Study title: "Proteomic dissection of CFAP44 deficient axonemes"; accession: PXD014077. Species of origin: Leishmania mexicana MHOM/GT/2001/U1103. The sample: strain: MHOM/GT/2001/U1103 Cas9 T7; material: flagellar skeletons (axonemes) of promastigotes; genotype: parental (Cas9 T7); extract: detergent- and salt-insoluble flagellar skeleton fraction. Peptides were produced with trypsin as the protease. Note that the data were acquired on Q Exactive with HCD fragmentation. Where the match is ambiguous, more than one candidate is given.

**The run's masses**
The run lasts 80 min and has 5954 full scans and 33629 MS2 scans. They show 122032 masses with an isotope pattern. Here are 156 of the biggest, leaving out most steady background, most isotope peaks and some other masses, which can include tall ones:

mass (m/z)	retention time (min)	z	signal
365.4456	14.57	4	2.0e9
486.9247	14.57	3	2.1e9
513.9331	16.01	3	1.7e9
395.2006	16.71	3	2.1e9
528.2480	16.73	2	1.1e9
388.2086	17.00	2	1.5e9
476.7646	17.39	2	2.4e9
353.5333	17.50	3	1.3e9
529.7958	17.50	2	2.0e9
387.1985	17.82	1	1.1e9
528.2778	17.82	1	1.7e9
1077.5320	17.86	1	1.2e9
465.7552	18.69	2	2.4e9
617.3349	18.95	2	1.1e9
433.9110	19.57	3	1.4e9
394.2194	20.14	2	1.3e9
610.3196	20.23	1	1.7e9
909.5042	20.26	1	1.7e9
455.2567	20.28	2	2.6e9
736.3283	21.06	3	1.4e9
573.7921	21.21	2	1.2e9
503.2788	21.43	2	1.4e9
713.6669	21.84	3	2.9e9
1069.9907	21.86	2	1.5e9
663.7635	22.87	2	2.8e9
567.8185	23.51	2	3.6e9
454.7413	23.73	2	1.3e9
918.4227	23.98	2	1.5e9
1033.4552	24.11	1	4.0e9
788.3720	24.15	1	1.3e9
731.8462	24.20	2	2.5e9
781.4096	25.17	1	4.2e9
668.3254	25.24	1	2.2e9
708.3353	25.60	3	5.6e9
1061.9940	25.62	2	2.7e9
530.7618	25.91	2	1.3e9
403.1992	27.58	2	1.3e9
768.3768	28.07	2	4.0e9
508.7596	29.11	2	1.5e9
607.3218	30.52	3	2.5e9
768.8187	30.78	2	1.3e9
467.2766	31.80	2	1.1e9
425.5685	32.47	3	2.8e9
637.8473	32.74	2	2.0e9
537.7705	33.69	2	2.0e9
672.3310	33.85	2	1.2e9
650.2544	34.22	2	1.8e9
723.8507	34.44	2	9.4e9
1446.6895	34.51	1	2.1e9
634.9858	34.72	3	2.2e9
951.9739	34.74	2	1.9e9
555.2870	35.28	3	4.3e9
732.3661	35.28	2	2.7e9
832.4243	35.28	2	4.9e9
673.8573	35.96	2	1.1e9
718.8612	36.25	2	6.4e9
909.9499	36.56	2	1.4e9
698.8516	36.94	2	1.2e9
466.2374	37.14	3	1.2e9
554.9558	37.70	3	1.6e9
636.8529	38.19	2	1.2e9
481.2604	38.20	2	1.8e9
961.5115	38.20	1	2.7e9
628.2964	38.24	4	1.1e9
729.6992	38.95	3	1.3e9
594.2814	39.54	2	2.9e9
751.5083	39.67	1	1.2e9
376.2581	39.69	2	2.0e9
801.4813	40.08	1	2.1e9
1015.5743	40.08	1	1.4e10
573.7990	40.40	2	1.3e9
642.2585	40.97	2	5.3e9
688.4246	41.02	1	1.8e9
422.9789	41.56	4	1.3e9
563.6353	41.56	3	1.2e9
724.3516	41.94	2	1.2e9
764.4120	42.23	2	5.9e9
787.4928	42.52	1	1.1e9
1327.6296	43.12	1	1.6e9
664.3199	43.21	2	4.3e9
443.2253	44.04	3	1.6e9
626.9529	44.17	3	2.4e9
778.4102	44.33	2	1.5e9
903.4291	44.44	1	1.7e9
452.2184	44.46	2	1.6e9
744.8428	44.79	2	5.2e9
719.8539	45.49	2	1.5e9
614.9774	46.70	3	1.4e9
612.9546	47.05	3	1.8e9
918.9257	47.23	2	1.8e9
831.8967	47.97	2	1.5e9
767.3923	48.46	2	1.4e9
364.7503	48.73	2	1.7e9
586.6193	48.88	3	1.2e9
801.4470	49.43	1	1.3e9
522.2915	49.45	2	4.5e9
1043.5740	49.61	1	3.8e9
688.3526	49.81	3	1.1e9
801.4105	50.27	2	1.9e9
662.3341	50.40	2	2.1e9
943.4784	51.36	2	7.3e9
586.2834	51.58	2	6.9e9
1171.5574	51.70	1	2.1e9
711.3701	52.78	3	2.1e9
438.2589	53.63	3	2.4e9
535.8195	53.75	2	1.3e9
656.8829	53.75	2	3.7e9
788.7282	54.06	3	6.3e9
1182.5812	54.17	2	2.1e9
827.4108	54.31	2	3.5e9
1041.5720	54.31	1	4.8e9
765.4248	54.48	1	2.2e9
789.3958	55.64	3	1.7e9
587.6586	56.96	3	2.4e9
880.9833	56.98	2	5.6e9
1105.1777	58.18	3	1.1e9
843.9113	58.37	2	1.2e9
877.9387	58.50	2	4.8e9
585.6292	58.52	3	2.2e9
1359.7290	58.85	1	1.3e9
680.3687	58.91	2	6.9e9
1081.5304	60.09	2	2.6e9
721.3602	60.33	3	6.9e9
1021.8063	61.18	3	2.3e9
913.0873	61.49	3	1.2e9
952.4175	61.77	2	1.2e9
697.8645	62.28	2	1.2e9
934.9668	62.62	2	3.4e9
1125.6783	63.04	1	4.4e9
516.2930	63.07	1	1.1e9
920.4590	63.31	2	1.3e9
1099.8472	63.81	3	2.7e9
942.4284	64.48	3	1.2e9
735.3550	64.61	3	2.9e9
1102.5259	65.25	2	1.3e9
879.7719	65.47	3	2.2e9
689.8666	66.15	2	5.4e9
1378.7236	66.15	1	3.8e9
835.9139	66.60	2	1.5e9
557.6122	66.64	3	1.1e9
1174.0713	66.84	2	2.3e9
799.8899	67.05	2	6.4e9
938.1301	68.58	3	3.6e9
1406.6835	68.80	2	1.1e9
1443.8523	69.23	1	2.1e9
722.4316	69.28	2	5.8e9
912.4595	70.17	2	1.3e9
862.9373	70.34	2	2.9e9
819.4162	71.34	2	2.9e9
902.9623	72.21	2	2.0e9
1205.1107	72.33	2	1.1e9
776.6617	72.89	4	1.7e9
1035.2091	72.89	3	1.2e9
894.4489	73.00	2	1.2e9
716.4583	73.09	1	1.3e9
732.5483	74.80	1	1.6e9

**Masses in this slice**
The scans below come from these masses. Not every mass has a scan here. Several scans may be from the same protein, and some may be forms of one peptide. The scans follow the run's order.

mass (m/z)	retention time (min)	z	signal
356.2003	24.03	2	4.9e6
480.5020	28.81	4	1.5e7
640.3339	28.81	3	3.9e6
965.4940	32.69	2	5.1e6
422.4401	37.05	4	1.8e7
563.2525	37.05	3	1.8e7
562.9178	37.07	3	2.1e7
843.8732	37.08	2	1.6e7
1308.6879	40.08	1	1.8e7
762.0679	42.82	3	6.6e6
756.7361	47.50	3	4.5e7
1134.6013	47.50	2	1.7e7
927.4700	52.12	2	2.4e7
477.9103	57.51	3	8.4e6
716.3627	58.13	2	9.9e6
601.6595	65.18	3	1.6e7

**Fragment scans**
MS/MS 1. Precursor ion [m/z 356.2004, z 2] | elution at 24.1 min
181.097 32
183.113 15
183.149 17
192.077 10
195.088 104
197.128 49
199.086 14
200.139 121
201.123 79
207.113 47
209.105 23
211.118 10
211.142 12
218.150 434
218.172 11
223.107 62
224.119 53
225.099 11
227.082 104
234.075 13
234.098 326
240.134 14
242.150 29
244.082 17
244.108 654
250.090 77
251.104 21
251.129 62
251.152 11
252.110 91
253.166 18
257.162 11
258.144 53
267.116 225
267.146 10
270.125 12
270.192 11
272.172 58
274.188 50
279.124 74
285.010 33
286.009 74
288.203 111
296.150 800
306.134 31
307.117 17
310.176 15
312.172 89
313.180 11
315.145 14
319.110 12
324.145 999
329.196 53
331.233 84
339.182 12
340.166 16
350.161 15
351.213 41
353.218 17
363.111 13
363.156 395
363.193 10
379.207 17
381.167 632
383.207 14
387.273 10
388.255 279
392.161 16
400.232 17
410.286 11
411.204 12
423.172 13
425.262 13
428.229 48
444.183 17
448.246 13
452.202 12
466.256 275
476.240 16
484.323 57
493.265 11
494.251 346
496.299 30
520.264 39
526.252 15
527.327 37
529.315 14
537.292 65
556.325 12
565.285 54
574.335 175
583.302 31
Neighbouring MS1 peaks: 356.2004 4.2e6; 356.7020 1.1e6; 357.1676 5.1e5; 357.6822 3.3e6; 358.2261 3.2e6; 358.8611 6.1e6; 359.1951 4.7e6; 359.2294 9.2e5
Peak annotations: nothing assigned
Top hit: unidentified

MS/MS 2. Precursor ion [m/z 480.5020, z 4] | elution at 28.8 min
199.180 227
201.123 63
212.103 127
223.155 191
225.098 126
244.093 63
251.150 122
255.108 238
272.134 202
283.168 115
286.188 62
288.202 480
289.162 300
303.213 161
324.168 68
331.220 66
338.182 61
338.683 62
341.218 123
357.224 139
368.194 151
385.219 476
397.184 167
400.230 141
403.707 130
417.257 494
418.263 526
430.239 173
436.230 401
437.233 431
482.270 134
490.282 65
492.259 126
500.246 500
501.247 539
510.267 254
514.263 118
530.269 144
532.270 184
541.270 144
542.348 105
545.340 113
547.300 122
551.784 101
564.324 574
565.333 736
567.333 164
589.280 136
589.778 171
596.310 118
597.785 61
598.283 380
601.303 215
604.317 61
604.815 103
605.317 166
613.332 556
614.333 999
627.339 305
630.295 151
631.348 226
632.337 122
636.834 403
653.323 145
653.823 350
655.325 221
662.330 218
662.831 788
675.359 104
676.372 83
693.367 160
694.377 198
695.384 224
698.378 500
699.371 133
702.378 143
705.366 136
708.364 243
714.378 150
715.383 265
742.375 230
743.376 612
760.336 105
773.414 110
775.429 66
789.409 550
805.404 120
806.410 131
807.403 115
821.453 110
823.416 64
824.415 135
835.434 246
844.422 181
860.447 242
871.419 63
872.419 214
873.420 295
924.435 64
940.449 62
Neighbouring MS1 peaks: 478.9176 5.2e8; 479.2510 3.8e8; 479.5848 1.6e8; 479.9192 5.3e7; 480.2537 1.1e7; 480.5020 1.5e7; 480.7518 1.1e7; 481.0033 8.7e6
Peak annotations:
y(2) +RR	331.220
y(4) +SE	547.300
y(7)²⁺ +QLA	430.239
y(9)²⁺ +QD	551.784
y(9)³⁺	368.194
y(11)²⁺ +GL	636.834
y(12)²⁺ +H	705.366
b(2) +HS	225.098
b(4) +TA	397.184
b(5) +L	510.267
b(6)²⁺ +H	324.168
b(15)³⁺	530.269
y(5)-NH3	601.303
y(6)-NH3	714.378
b(5)-H2O	492.259
a(5)	482.270
Top hit: HSTALHGLQDQLASERR
Estimated confidence: 0.90
Protein: Uncharacterized protein (LMXM_36_3970, E9ATH9)
Probably mixed in: LDRLDEEFNRK, charge 3, m/z 478.92; its peaks: y(2) 303.213, b(3) 385.219, y(3) 417.257, y(4) 564.324, b(5) 613.332, y(5) 693.367, b(6) 742.375, b(7) 871.419

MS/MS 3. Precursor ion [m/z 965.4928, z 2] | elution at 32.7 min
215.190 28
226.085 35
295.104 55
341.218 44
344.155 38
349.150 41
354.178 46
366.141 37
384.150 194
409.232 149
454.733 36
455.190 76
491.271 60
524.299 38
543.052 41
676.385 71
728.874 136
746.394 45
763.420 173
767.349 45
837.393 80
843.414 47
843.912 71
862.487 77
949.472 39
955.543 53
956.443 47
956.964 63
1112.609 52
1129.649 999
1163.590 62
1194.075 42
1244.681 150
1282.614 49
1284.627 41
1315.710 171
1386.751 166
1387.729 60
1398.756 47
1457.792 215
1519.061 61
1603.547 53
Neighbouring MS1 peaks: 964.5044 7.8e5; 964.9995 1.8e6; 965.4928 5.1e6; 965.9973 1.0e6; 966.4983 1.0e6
Peak annotations:
y(6)	676.385
y(7) +S	763.420
y(8) +V	862.487
y(11) +PAV	1129.649
y(12) +D	1244.681
y(13) +A	1315.710
y(14) +A	1386.751
y(15) +A	1457.792
y(4)-NH3	491.271
y(7)-NH3	746.394
y(11)-NH3	1112.609
b(2)-H2O	226.085
b(4)-H2O	384.150
b(5)-H2O	455.190
p-NH3²⁺	956.964
int. NSAA	344.155
Top hit: ENSAAAAADPAVVSPAPHVR
Estimated confidence: 0.90
Protein: Uncharacterized protein (LMXM_36_4520, E9ATN6)

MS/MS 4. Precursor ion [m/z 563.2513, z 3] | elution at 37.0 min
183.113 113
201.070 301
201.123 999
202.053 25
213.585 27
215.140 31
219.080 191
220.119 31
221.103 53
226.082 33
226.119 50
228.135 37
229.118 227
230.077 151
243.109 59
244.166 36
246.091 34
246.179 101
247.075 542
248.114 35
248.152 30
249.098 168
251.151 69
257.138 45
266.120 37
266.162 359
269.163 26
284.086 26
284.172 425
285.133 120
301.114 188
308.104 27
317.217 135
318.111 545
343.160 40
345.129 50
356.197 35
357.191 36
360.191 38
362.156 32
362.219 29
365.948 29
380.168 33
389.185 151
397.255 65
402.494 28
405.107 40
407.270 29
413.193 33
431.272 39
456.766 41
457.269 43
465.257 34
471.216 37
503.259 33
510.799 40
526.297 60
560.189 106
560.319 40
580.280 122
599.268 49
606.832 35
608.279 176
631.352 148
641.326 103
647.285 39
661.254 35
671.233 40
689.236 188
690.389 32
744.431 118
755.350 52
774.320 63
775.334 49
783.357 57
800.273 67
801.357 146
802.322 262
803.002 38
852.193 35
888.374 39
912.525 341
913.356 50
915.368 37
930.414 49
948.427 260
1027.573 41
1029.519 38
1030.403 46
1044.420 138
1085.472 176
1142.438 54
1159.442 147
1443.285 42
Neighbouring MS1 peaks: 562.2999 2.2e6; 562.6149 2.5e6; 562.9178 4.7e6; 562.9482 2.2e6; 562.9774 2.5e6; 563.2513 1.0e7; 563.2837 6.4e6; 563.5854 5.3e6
Peak annotations:
y(2) +HK	284.172
y(3) +L	397.255
y(4) +E	526.297
y(5) +D	641.326
y(6) +C(cam)	801.357
y(7) +F	948.427
y(8) +H	1085.472
b(2) +MD	247.075
y(2)-H2O	266.162
y(7)-H2O	930.414
a(2)	219.080
int. DLN	343.160
int. NQH	380.168
int. C(cam)DE	405.107
int. QHF	413.193
int. HFC(cam)D	560.189
Top hit: MDLNQHFC(cam)DELHK with an M+1 precursor
Estimated confidence: 0.98
Protein: Paraflagellar rod component (LMXM_29_2850, E9B159)

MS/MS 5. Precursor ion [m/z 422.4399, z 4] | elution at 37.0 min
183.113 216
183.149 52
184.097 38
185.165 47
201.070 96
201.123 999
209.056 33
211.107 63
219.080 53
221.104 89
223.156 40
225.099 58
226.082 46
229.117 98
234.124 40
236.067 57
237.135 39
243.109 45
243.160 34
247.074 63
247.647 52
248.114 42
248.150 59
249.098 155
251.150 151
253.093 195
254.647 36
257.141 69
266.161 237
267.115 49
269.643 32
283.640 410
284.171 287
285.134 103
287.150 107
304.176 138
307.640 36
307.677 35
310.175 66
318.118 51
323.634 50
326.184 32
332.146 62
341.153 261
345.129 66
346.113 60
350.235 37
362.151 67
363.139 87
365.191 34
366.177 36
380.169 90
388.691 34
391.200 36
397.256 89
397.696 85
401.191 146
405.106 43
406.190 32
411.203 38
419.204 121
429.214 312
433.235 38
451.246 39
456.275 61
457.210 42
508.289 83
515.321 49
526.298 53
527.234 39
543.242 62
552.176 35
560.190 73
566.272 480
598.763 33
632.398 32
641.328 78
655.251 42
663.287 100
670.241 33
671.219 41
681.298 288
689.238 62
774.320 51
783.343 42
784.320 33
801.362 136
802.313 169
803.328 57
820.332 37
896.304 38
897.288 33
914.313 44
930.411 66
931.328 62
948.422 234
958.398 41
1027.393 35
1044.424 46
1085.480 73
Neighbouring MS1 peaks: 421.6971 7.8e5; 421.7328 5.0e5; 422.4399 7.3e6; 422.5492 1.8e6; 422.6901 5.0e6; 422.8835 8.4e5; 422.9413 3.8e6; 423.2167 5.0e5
Peak annotations:
y(2) +HK	284.171
y(3) +L	397.256
y(4) +E	526.298
y(5) +D	641.328
y(6) +C(cam)	801.362
y(7) +F	948.422
y(8) +H	1085.480
y(8)²⁺	543.242
b(2) +MD	247.074
y(2)-H2O	266.161
y(4)-H2O	508.289
y(4)-H2O²⁺	254.647
y(6)-H2O	783.343
y(6)-NH3	784.320
y(7)-H2O	930.411
y(9)-NH3²⁺	598.763
a(2)	219.080
Top hit: MDLNQHFC(cam)DELHK
Estimated confidence: 0.99
Protein: Paraflagellar rod component (LMXM_29_2850, E9B159)

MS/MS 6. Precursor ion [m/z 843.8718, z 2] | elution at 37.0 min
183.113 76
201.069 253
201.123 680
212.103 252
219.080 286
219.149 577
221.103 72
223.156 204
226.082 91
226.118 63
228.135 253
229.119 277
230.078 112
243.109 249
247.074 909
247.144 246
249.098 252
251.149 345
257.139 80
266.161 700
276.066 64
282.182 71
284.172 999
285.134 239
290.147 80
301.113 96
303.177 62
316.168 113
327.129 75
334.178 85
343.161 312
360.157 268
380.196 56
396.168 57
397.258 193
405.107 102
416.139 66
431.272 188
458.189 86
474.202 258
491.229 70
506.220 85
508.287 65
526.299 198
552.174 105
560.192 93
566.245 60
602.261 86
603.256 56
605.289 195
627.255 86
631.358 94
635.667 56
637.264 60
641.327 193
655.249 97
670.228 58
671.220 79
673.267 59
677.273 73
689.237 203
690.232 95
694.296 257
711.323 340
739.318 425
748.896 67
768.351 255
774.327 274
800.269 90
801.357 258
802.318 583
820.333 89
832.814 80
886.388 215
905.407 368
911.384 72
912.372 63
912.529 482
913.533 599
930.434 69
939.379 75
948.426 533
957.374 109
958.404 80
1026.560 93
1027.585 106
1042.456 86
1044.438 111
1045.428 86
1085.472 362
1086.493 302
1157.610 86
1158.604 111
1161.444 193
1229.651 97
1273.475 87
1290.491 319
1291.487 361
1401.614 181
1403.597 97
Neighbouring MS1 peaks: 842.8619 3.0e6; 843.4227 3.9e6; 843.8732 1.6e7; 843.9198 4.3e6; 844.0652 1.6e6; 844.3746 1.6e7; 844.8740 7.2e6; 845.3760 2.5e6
The same neutral mass as scan 5, at another charge and at about the same time. Shared peaks include that scan's b(2), y(2), y(3), y(4), y(5), y(6), y(7) and y(8).
Peak annotations:
y(2) +HK	284.172
y(3) +L	397.258
y(4) +E	526.299
y(5) +D	641.327
y(6) +C(cam)	801.357
y(7) +F	948.426
y(8) +H	1085.472
b(2) +MD	247.074
b(3) +L	360.157
b(4) +N	474.202
b(5) +Q	602.261
b(6) +H	739.318
b(7) +F	886.388
b(9) +C(cam)D	1161.444
b(10) +E	1290.491
y(2)-H2O	266.161
y(4)-H2O	508.287
b(10)-NH3	1273.475
a(2)	219.080
a(6)	711.323
int. DLN	343.161
int. ELH	380.196
int. C(cam)DE	405.107
int. FC(cam)DE	552.174
int. HFC(cam)D	560.192
b(10) iso1	1291.487
Top hit: MDLNQHFC(cam)DELHK
Estimated confidence: 0.99
Protein: Paraflagellar rod component (LMXM_29_2850, E9B159)

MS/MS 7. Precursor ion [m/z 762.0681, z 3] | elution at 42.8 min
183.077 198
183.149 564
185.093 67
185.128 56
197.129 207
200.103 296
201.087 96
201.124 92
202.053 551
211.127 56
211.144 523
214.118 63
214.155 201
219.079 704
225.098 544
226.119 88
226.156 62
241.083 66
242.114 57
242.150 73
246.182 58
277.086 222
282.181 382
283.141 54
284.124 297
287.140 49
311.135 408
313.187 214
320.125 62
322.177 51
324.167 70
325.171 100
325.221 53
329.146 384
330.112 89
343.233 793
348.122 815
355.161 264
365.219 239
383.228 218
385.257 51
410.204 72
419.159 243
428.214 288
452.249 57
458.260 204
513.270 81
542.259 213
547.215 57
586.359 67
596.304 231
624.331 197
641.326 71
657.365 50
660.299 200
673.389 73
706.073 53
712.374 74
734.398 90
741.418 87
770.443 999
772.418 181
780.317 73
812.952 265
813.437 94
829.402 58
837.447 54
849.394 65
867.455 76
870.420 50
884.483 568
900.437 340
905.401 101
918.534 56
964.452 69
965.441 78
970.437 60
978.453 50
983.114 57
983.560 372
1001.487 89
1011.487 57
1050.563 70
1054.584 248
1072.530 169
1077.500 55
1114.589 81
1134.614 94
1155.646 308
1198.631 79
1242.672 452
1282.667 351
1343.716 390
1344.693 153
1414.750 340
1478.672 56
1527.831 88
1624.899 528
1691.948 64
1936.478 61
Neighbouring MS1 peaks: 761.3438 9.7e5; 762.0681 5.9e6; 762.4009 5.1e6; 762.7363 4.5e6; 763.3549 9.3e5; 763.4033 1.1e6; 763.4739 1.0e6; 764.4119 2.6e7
Peak annotations:
y(2) +VK	246.182
y(3) +P	343.233
y(4) +D	458.260
y(5) +K	586.359
y(6) +S	673.389
y(7) +P	770.443
y(8) +N	884.483
y(9) +V	983.560
y(10) +A	1054.584
y(11) +T	1155.646
y(12) +S	1242.672
y(13) +T	1343.716
y(14) +A	1414.750
y(15) +L	1527.831
y(16) +P	1624.899
y(16)²⁺	812.952
b(2) +AM(ox)	219.079
b(3) +E	348.122
b(4) +A	419.159
b(5) +Q	547.215
b(6) +L	660.299
y(3)-H2O	325.221
y(8)-NH3	867.455
b(3)-CH4SO	284.124
b(3)-H2O	330.112
b(4)-CH4SO	355.161
b(6)-CH4SO	596.304
b(20)-NH3²⁺	1011.487
a(3)	320.125
int. EA-H2O	183.077
int. LP-CO	183.149
int. PS	185.093
int. LA	185.128
int. PV	197.129
int. AQ	200.103
int. EA	201.087
int. LP	211.144
int. VN	214.118
int. QL-CO	214.155
int. QL	242.150
int. M(ox)E	277.086
int. PLA	282.181
int. EAQ-H2O	311.135
int. AQL	313.187
int. EAQ	329.146
int. PLAT	383.228
int. PSKD	428.214
int. PSKDPV	624.331
Top hit: AM(ox)EAQLPLATSTAVNPSKDPVK
Estimated confidence: 0.99
Protein: Paraflagellar rod component (LMXM_29_2850, E9B159)

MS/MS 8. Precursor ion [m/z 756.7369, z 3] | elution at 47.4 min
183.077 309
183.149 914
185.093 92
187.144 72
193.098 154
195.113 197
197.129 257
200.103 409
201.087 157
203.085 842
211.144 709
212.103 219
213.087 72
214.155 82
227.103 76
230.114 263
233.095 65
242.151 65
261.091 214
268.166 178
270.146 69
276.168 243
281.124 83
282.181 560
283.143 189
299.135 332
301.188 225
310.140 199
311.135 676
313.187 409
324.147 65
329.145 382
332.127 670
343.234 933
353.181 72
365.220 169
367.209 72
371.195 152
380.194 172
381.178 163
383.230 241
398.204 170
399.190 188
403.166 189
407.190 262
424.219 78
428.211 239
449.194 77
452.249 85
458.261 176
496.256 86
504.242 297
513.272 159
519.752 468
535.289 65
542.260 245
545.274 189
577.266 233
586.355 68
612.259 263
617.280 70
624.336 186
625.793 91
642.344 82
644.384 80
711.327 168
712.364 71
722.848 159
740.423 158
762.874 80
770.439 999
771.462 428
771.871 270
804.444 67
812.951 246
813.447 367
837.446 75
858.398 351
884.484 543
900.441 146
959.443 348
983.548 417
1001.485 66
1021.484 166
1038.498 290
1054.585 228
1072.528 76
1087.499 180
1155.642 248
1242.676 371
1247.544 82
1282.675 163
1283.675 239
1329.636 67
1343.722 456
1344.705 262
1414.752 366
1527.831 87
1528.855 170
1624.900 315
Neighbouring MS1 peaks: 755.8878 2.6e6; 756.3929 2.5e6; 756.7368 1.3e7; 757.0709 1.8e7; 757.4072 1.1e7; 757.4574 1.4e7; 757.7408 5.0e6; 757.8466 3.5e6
Relative to scan 7, this peptide measures about 15.99 Da lighter. Recurring here: that scan's y(10), y(11), y(12), y(13), y(14), y(15), y(16) and y(16)²⁺. Moved by the same mass: that scan's b(2) to 203.085, b(3) to 332.127, b(4) to 403.166.
Peak annotations:
y(3) +PVK	343.234
y(4) +D	458.261
y(5) +K	586.355
y(7) +PS	770.439
y(8) +N	884.484
y(9) +V	983.548
y(10) +A	1054.585
y(11) +T	1155.642
y(12) +S	1242.676
y(13) +T	1343.722
y(14) +A	1414.752
y(15) +L	1527.831
y(16) +P	1624.900
y(16)²⁺	812.951
b(2) +AM	203.085
b(3) +E	332.127
b(4) +A	403.166
y(16)-NH3²⁺	804.444
int. NPS-H2O	281.124
int. PLA	282.181
int. NPS	299.135
int. EAQ-H2O	311.135
int. AQL	313.187
int. EAQ	329.145
int. PLAT	383.230
int. VNPS	398.204
int. PSKD	428.211
int. PSKDPV	624.336
y(16)²⁺ iso1	813.447
Top hit: AMEAQLPLATSTAVNPSKDPVK
Estimated confidence: 0.99
Protein: Paraflagellar rod component (LMXM_29_2850, E9B159)

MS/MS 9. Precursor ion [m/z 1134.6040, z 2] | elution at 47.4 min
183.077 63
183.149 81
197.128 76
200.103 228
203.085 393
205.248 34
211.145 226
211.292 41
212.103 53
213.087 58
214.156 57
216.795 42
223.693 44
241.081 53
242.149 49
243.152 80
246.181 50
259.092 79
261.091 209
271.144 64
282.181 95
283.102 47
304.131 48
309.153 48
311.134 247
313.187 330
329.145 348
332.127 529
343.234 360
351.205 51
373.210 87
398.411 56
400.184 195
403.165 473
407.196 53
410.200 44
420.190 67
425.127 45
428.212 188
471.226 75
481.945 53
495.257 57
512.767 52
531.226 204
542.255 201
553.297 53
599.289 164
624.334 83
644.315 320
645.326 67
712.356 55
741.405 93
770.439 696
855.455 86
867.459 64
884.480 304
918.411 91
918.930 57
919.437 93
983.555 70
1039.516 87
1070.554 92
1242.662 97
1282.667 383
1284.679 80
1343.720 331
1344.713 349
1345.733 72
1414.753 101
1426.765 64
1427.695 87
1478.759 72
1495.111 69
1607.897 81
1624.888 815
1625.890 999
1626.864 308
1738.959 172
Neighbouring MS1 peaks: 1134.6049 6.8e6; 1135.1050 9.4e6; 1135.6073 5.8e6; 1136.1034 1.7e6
The same neutral mass as scan 8, in a different charge state and at about the same time. Shared peaks include that scan's y(3), y(7), y(8), y(9), y(12), y(13), y(14) and y(16).
Peak annotations:
y(2) +VK	246.181
y(3) +P	343.234
y(7)	770.439
y(8) +N	884.480
y(9) +V	983.555
y(12) +STA	1242.662
y(13) +T	1343.720
y(14) +A	1414.753
y(16) +PL	1624.888
b(2) +AM	203.085
b(3) +E	332.127
b(4) +A	403.165
b(5) +Q	531.226
b(6) +L	644.315
y(8)-NH3	867.459
a(3)	304.131
int. PLA	282.181
int. EAQ-H2O	311.134
int. AQL	313.187
int. EAQ	329.145
int. LATS	373.210
int. PSKD	428.212
int. PSKDPV	624.334
y(13) iso1	1344.713
y(16) iso1	1625.890
Top hit: AMEAQLPLATSTAVNPSKDPVK
Estimated confidence: 0.99
Protein: Paraflagellar rod component (LMXM_29_2850, E9B159)

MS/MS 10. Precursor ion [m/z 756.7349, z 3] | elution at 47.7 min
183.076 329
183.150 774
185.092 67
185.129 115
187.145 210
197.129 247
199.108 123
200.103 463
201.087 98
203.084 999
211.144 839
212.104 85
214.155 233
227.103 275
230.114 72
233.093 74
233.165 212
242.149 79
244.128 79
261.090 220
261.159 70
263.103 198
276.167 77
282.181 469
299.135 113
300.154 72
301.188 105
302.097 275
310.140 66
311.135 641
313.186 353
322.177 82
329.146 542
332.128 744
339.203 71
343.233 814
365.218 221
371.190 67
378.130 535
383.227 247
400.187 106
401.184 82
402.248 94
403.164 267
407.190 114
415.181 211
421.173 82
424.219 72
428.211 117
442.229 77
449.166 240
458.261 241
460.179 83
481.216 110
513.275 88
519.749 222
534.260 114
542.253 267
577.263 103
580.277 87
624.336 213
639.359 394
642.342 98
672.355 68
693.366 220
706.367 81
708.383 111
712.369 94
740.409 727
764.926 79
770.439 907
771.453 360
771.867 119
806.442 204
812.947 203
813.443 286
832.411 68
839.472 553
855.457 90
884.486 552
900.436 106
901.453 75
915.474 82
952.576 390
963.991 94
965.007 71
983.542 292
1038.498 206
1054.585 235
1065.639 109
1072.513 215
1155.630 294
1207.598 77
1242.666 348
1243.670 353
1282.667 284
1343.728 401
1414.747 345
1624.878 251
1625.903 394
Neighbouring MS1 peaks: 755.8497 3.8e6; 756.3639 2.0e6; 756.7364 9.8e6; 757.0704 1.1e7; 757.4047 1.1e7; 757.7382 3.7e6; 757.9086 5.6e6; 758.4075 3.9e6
The same precursor as scan 8 and at about the same time. Recurring here: that scan's y(9), y(10), y(11), y(12), y(13), y(14), y(16) and y(16)²⁺.
Peak annotations:
y(3) +PVK	343.233
y(4) +D	458.261
y(7) +PSK	770.439
y(8) +N	884.486
y(9) +V	983.542
y(10) +A	1054.585
y(11) +T	1155.630
y(12) +S	1242.666
y(13) +T	1343.728
y(13)²⁺	672.355
y(14) +A	1414.747
y(16) +PL	1624.878
y(16)²⁺	812.947
b(2) +AM	203.084
b(3) +E	332.128
b(4) +A	403.164
int. PLA	282.181
int. NPS	299.135
int. EAQ-H2O	311.135
int. AQL	313.186
int. EAQ	329.146
int. QLP	339.203
int. PLAT	383.227
int. PSKD	428.211
int. EAQL	442.229
int. PSKDPV	624.336
y(16)²⁺ iso1	813.443
y(12) iso1	1243.670
Top hit: AMEAQLPLATSTAVNPSKDPVK
Estimated confidence: 0.99
Protein: Paraflagellar rod component (LMXM_29_2850, E9B159)

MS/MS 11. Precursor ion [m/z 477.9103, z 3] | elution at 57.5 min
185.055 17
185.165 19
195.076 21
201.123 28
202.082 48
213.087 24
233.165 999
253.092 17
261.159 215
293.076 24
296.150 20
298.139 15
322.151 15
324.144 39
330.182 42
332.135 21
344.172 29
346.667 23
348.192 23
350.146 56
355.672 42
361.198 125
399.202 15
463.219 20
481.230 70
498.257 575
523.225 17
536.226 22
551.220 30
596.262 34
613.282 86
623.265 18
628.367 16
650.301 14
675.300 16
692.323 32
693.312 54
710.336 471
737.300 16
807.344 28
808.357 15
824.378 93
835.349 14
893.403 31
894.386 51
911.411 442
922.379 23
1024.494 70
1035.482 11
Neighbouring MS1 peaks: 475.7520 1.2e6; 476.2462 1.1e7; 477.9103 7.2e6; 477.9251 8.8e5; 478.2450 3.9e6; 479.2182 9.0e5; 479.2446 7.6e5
Peak annotations:
y(2) +WR	361.198
y(3) +H	498.257
y(4) +D	613.282
y(5) +P	710.336
y(5)²⁺	355.672
y(6) +N	824.378
y(7) +S	911.411
y(8) +L	1024.494
b(2) +FI	261.159
y(2)-NH3	344.172
y(3)-NH3	481.230
y(4)-NH3	596.262
y(4)-H2O²⁺	298.139
y(5)-H2O	692.323
y(5)-NH3	693.312
y(5)-H2O²⁺	346.667
y(7)-H2O	893.403
y(7)-NH3	894.386
a(2)	233.165
int. LS	201.123
int. SN	202.082
int. PD	213.087
int. DH	253.092
int. HW-CO	296.150
int. HW	324.144
int. FLS-H2O	330.182
int. FLS	348.192
int. PDH	350.146
int. PDHW	536.226
Top hit: FIFLSNPDHWR
Estimated confidence: 0.99
Protein: Paraflagellar rod component (LMXM_29_2850, E9B159)

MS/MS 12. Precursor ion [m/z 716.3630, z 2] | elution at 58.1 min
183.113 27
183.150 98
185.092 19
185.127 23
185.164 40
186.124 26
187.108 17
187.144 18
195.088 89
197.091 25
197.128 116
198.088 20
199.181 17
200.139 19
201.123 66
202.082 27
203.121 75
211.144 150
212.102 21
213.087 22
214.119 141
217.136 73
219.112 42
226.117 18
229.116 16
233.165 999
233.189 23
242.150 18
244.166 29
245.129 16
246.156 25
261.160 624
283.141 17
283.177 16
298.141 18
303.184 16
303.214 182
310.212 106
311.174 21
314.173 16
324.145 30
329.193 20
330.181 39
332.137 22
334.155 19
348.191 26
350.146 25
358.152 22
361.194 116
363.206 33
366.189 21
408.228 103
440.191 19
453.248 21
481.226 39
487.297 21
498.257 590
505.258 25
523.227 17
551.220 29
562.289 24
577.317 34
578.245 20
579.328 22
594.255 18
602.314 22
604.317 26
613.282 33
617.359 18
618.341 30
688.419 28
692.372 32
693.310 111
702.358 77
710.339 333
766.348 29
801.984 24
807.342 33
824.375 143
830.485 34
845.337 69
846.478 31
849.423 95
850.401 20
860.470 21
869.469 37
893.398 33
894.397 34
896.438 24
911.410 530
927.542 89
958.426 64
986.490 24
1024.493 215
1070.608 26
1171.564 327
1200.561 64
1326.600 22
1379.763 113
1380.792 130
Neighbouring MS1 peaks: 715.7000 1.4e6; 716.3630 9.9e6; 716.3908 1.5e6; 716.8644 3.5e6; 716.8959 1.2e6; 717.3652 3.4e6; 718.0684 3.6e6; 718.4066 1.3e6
Same neutral mass as scan 11, in a different charge state. The peaks in common include scan 11's b(2), y(2), y(3), y(4), y(5), y(6), y(7) and y(8).
Peak annotations:
y(2) +WR	361.194
y(3) +H	498.257
y(4) +D	613.282
y(5) +P	710.339
y(6) +N	824.375
y(7) +S	911.410
y(8) +L	1024.493
y(9) +F	1171.564
b(2) +FI	261.160
b(3) +F	408.228
y(3)-NH3	481.226
y(5)-NH3	693.310
y(7)-H2O	893.398
a(2)	233.165
int. LS-H2O	183.113
int. PD-CO	185.092
int. LS	201.123
int. SN	202.082
int. NP	212.102
int. PD	213.087
int. HW	324.145
int. FLS-H2O	330.181
int. FLS	348.191
int. PDH	350.146
y(7)-H2O iso1	894.397
Top hit: FIFLSNPDHWR
Estimated confidence: 0.99
Protein: Paraflagellar rod component (LMXM_29_2850, E9B159)

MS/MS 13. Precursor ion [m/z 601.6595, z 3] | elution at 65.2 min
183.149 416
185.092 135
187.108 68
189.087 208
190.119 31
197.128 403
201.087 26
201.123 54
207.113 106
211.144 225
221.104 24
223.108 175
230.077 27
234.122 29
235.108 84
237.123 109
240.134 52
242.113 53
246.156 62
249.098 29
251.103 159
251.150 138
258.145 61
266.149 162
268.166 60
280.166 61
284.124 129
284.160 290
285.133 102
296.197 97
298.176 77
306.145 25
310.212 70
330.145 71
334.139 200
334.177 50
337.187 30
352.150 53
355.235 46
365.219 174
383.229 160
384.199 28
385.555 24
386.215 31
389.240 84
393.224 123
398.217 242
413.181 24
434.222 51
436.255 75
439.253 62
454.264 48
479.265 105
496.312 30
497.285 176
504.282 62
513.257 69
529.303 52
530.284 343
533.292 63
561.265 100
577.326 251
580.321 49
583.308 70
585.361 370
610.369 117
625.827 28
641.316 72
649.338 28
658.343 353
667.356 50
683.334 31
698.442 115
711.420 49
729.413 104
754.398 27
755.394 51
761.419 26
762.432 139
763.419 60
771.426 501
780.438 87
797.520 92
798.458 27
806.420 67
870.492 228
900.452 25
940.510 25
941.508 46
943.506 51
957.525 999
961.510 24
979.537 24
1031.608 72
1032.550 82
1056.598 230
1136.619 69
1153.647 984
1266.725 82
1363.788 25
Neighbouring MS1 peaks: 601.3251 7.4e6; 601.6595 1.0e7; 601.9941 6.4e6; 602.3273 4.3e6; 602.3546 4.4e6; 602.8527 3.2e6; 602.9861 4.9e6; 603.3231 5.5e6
Peak annotations:
y(2) +AR	246.156
y(3) +F	393.224
y(4) +H	530.284
y(5) +Q	658.343
y(6) +I	771.426
y(6)²⁺	386.215
y(7) +V	870.492
y(8) +S	957.525
y(8)²⁺	479.265
y(9) +V	1056.598
y(10) +P	1153.647
y(10)²⁺	577.326
y(11) +L	1266.725
y(12) +P	1363.788
b(2) +ST	189.087
b(3) +Y	352.150
y(4)-NH3	513.257
y(5)-NH3	641.316
y(6)-NH3	754.398
y(8)-NH3	940.510
y(10)-NH3	1136.619
b(3)-H2O	334.139
int. PL-CO	183.149
int. SP	185.092
int. VS	187.108
int. PV	197.128
int. PL	211.144
int. YS-CO	223.108
int. YS	251.103
int. PVS-H2O	266.149
int. SPL-H2O	280.166
int. PVS	284.160
int. HF	285.133
int. SPL	298.176
int. LPV	310.212
int. PVSV	383.229
int. PVSVI	496.312
y(8)-NH3 iso1	941.508
Top hit: STYSPLPVSVIQHFAR with an M+1 precursor
Estimated confidence: 0.99
Protein: Uncharacterized protein (LMXM_36_4520, E9ATN6)

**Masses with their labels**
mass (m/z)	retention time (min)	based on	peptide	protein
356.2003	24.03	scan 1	unassigned	-
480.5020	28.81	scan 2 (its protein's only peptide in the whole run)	HSTALHGLQDQLASERR	Uncharacterized protein (E9ATH9) (rests on one peptide)
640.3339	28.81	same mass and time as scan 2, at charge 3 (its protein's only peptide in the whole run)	HSTALHGLQDQLASERR	Uncharacterized protein (E9ATH9) (rests on one peptide)
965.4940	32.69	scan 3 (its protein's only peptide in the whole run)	ENSAAAAADPAVVSPAPHVR	Uncharacterized protein (E9ATN6) (rests on one peptide)
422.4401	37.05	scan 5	MDLNQHFC(cam)DELHK	Paraflagellar rod component (E9B159)
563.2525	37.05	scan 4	MDLNQHFC(cam)DELHK with an M+1 precursor	Paraflagellar rod component (E9B159)
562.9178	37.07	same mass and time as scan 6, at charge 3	MDLNQHFC(cam)DELHK	Paraflagellar rod component (E9B159)
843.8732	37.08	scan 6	MDLNQHFC(cam)DELHK	Paraflagellar rod component (E9B159)
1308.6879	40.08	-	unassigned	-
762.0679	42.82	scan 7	AM(ox)EAQLPLATSTAVNPSKDPVK	Paraflagellar rod component (E9B159)
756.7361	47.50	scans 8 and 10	AMEAQLPLATSTAVNPSKDPVK	Paraflagellar rod component (E9B159)
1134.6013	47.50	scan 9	AMEAQLPLATSTAVNPSKDPVK	Paraflagellar rod component (E9B159)
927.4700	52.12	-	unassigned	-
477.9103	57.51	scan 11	FIFLSNPDHWR	Paraflagellar rod component (E9B159)
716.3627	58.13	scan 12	FIFLSNPDHWR	Paraflagellar rod component (E9B159)
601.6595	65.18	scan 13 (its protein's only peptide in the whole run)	STYSPLPVSVIQHFAR with an M+1 precursor	Uncharacterized protein (E9ATN6) (rests on one peptide)

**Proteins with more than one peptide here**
- Scans 3 and 13: 2 peptides of Uncharacterized protein (LMXM_36_4520, E9ATN6). These scans cover residues 567-586 and 860-875 of its 1053 residues.
- Scans 4, 5, 6, 7, 8, 9, 10, 11 and 12: 3 peptides of Paraflagellar rod component (LMXM_29_2850, E9B159). These scans cover residues 29-74 of its 115 residues.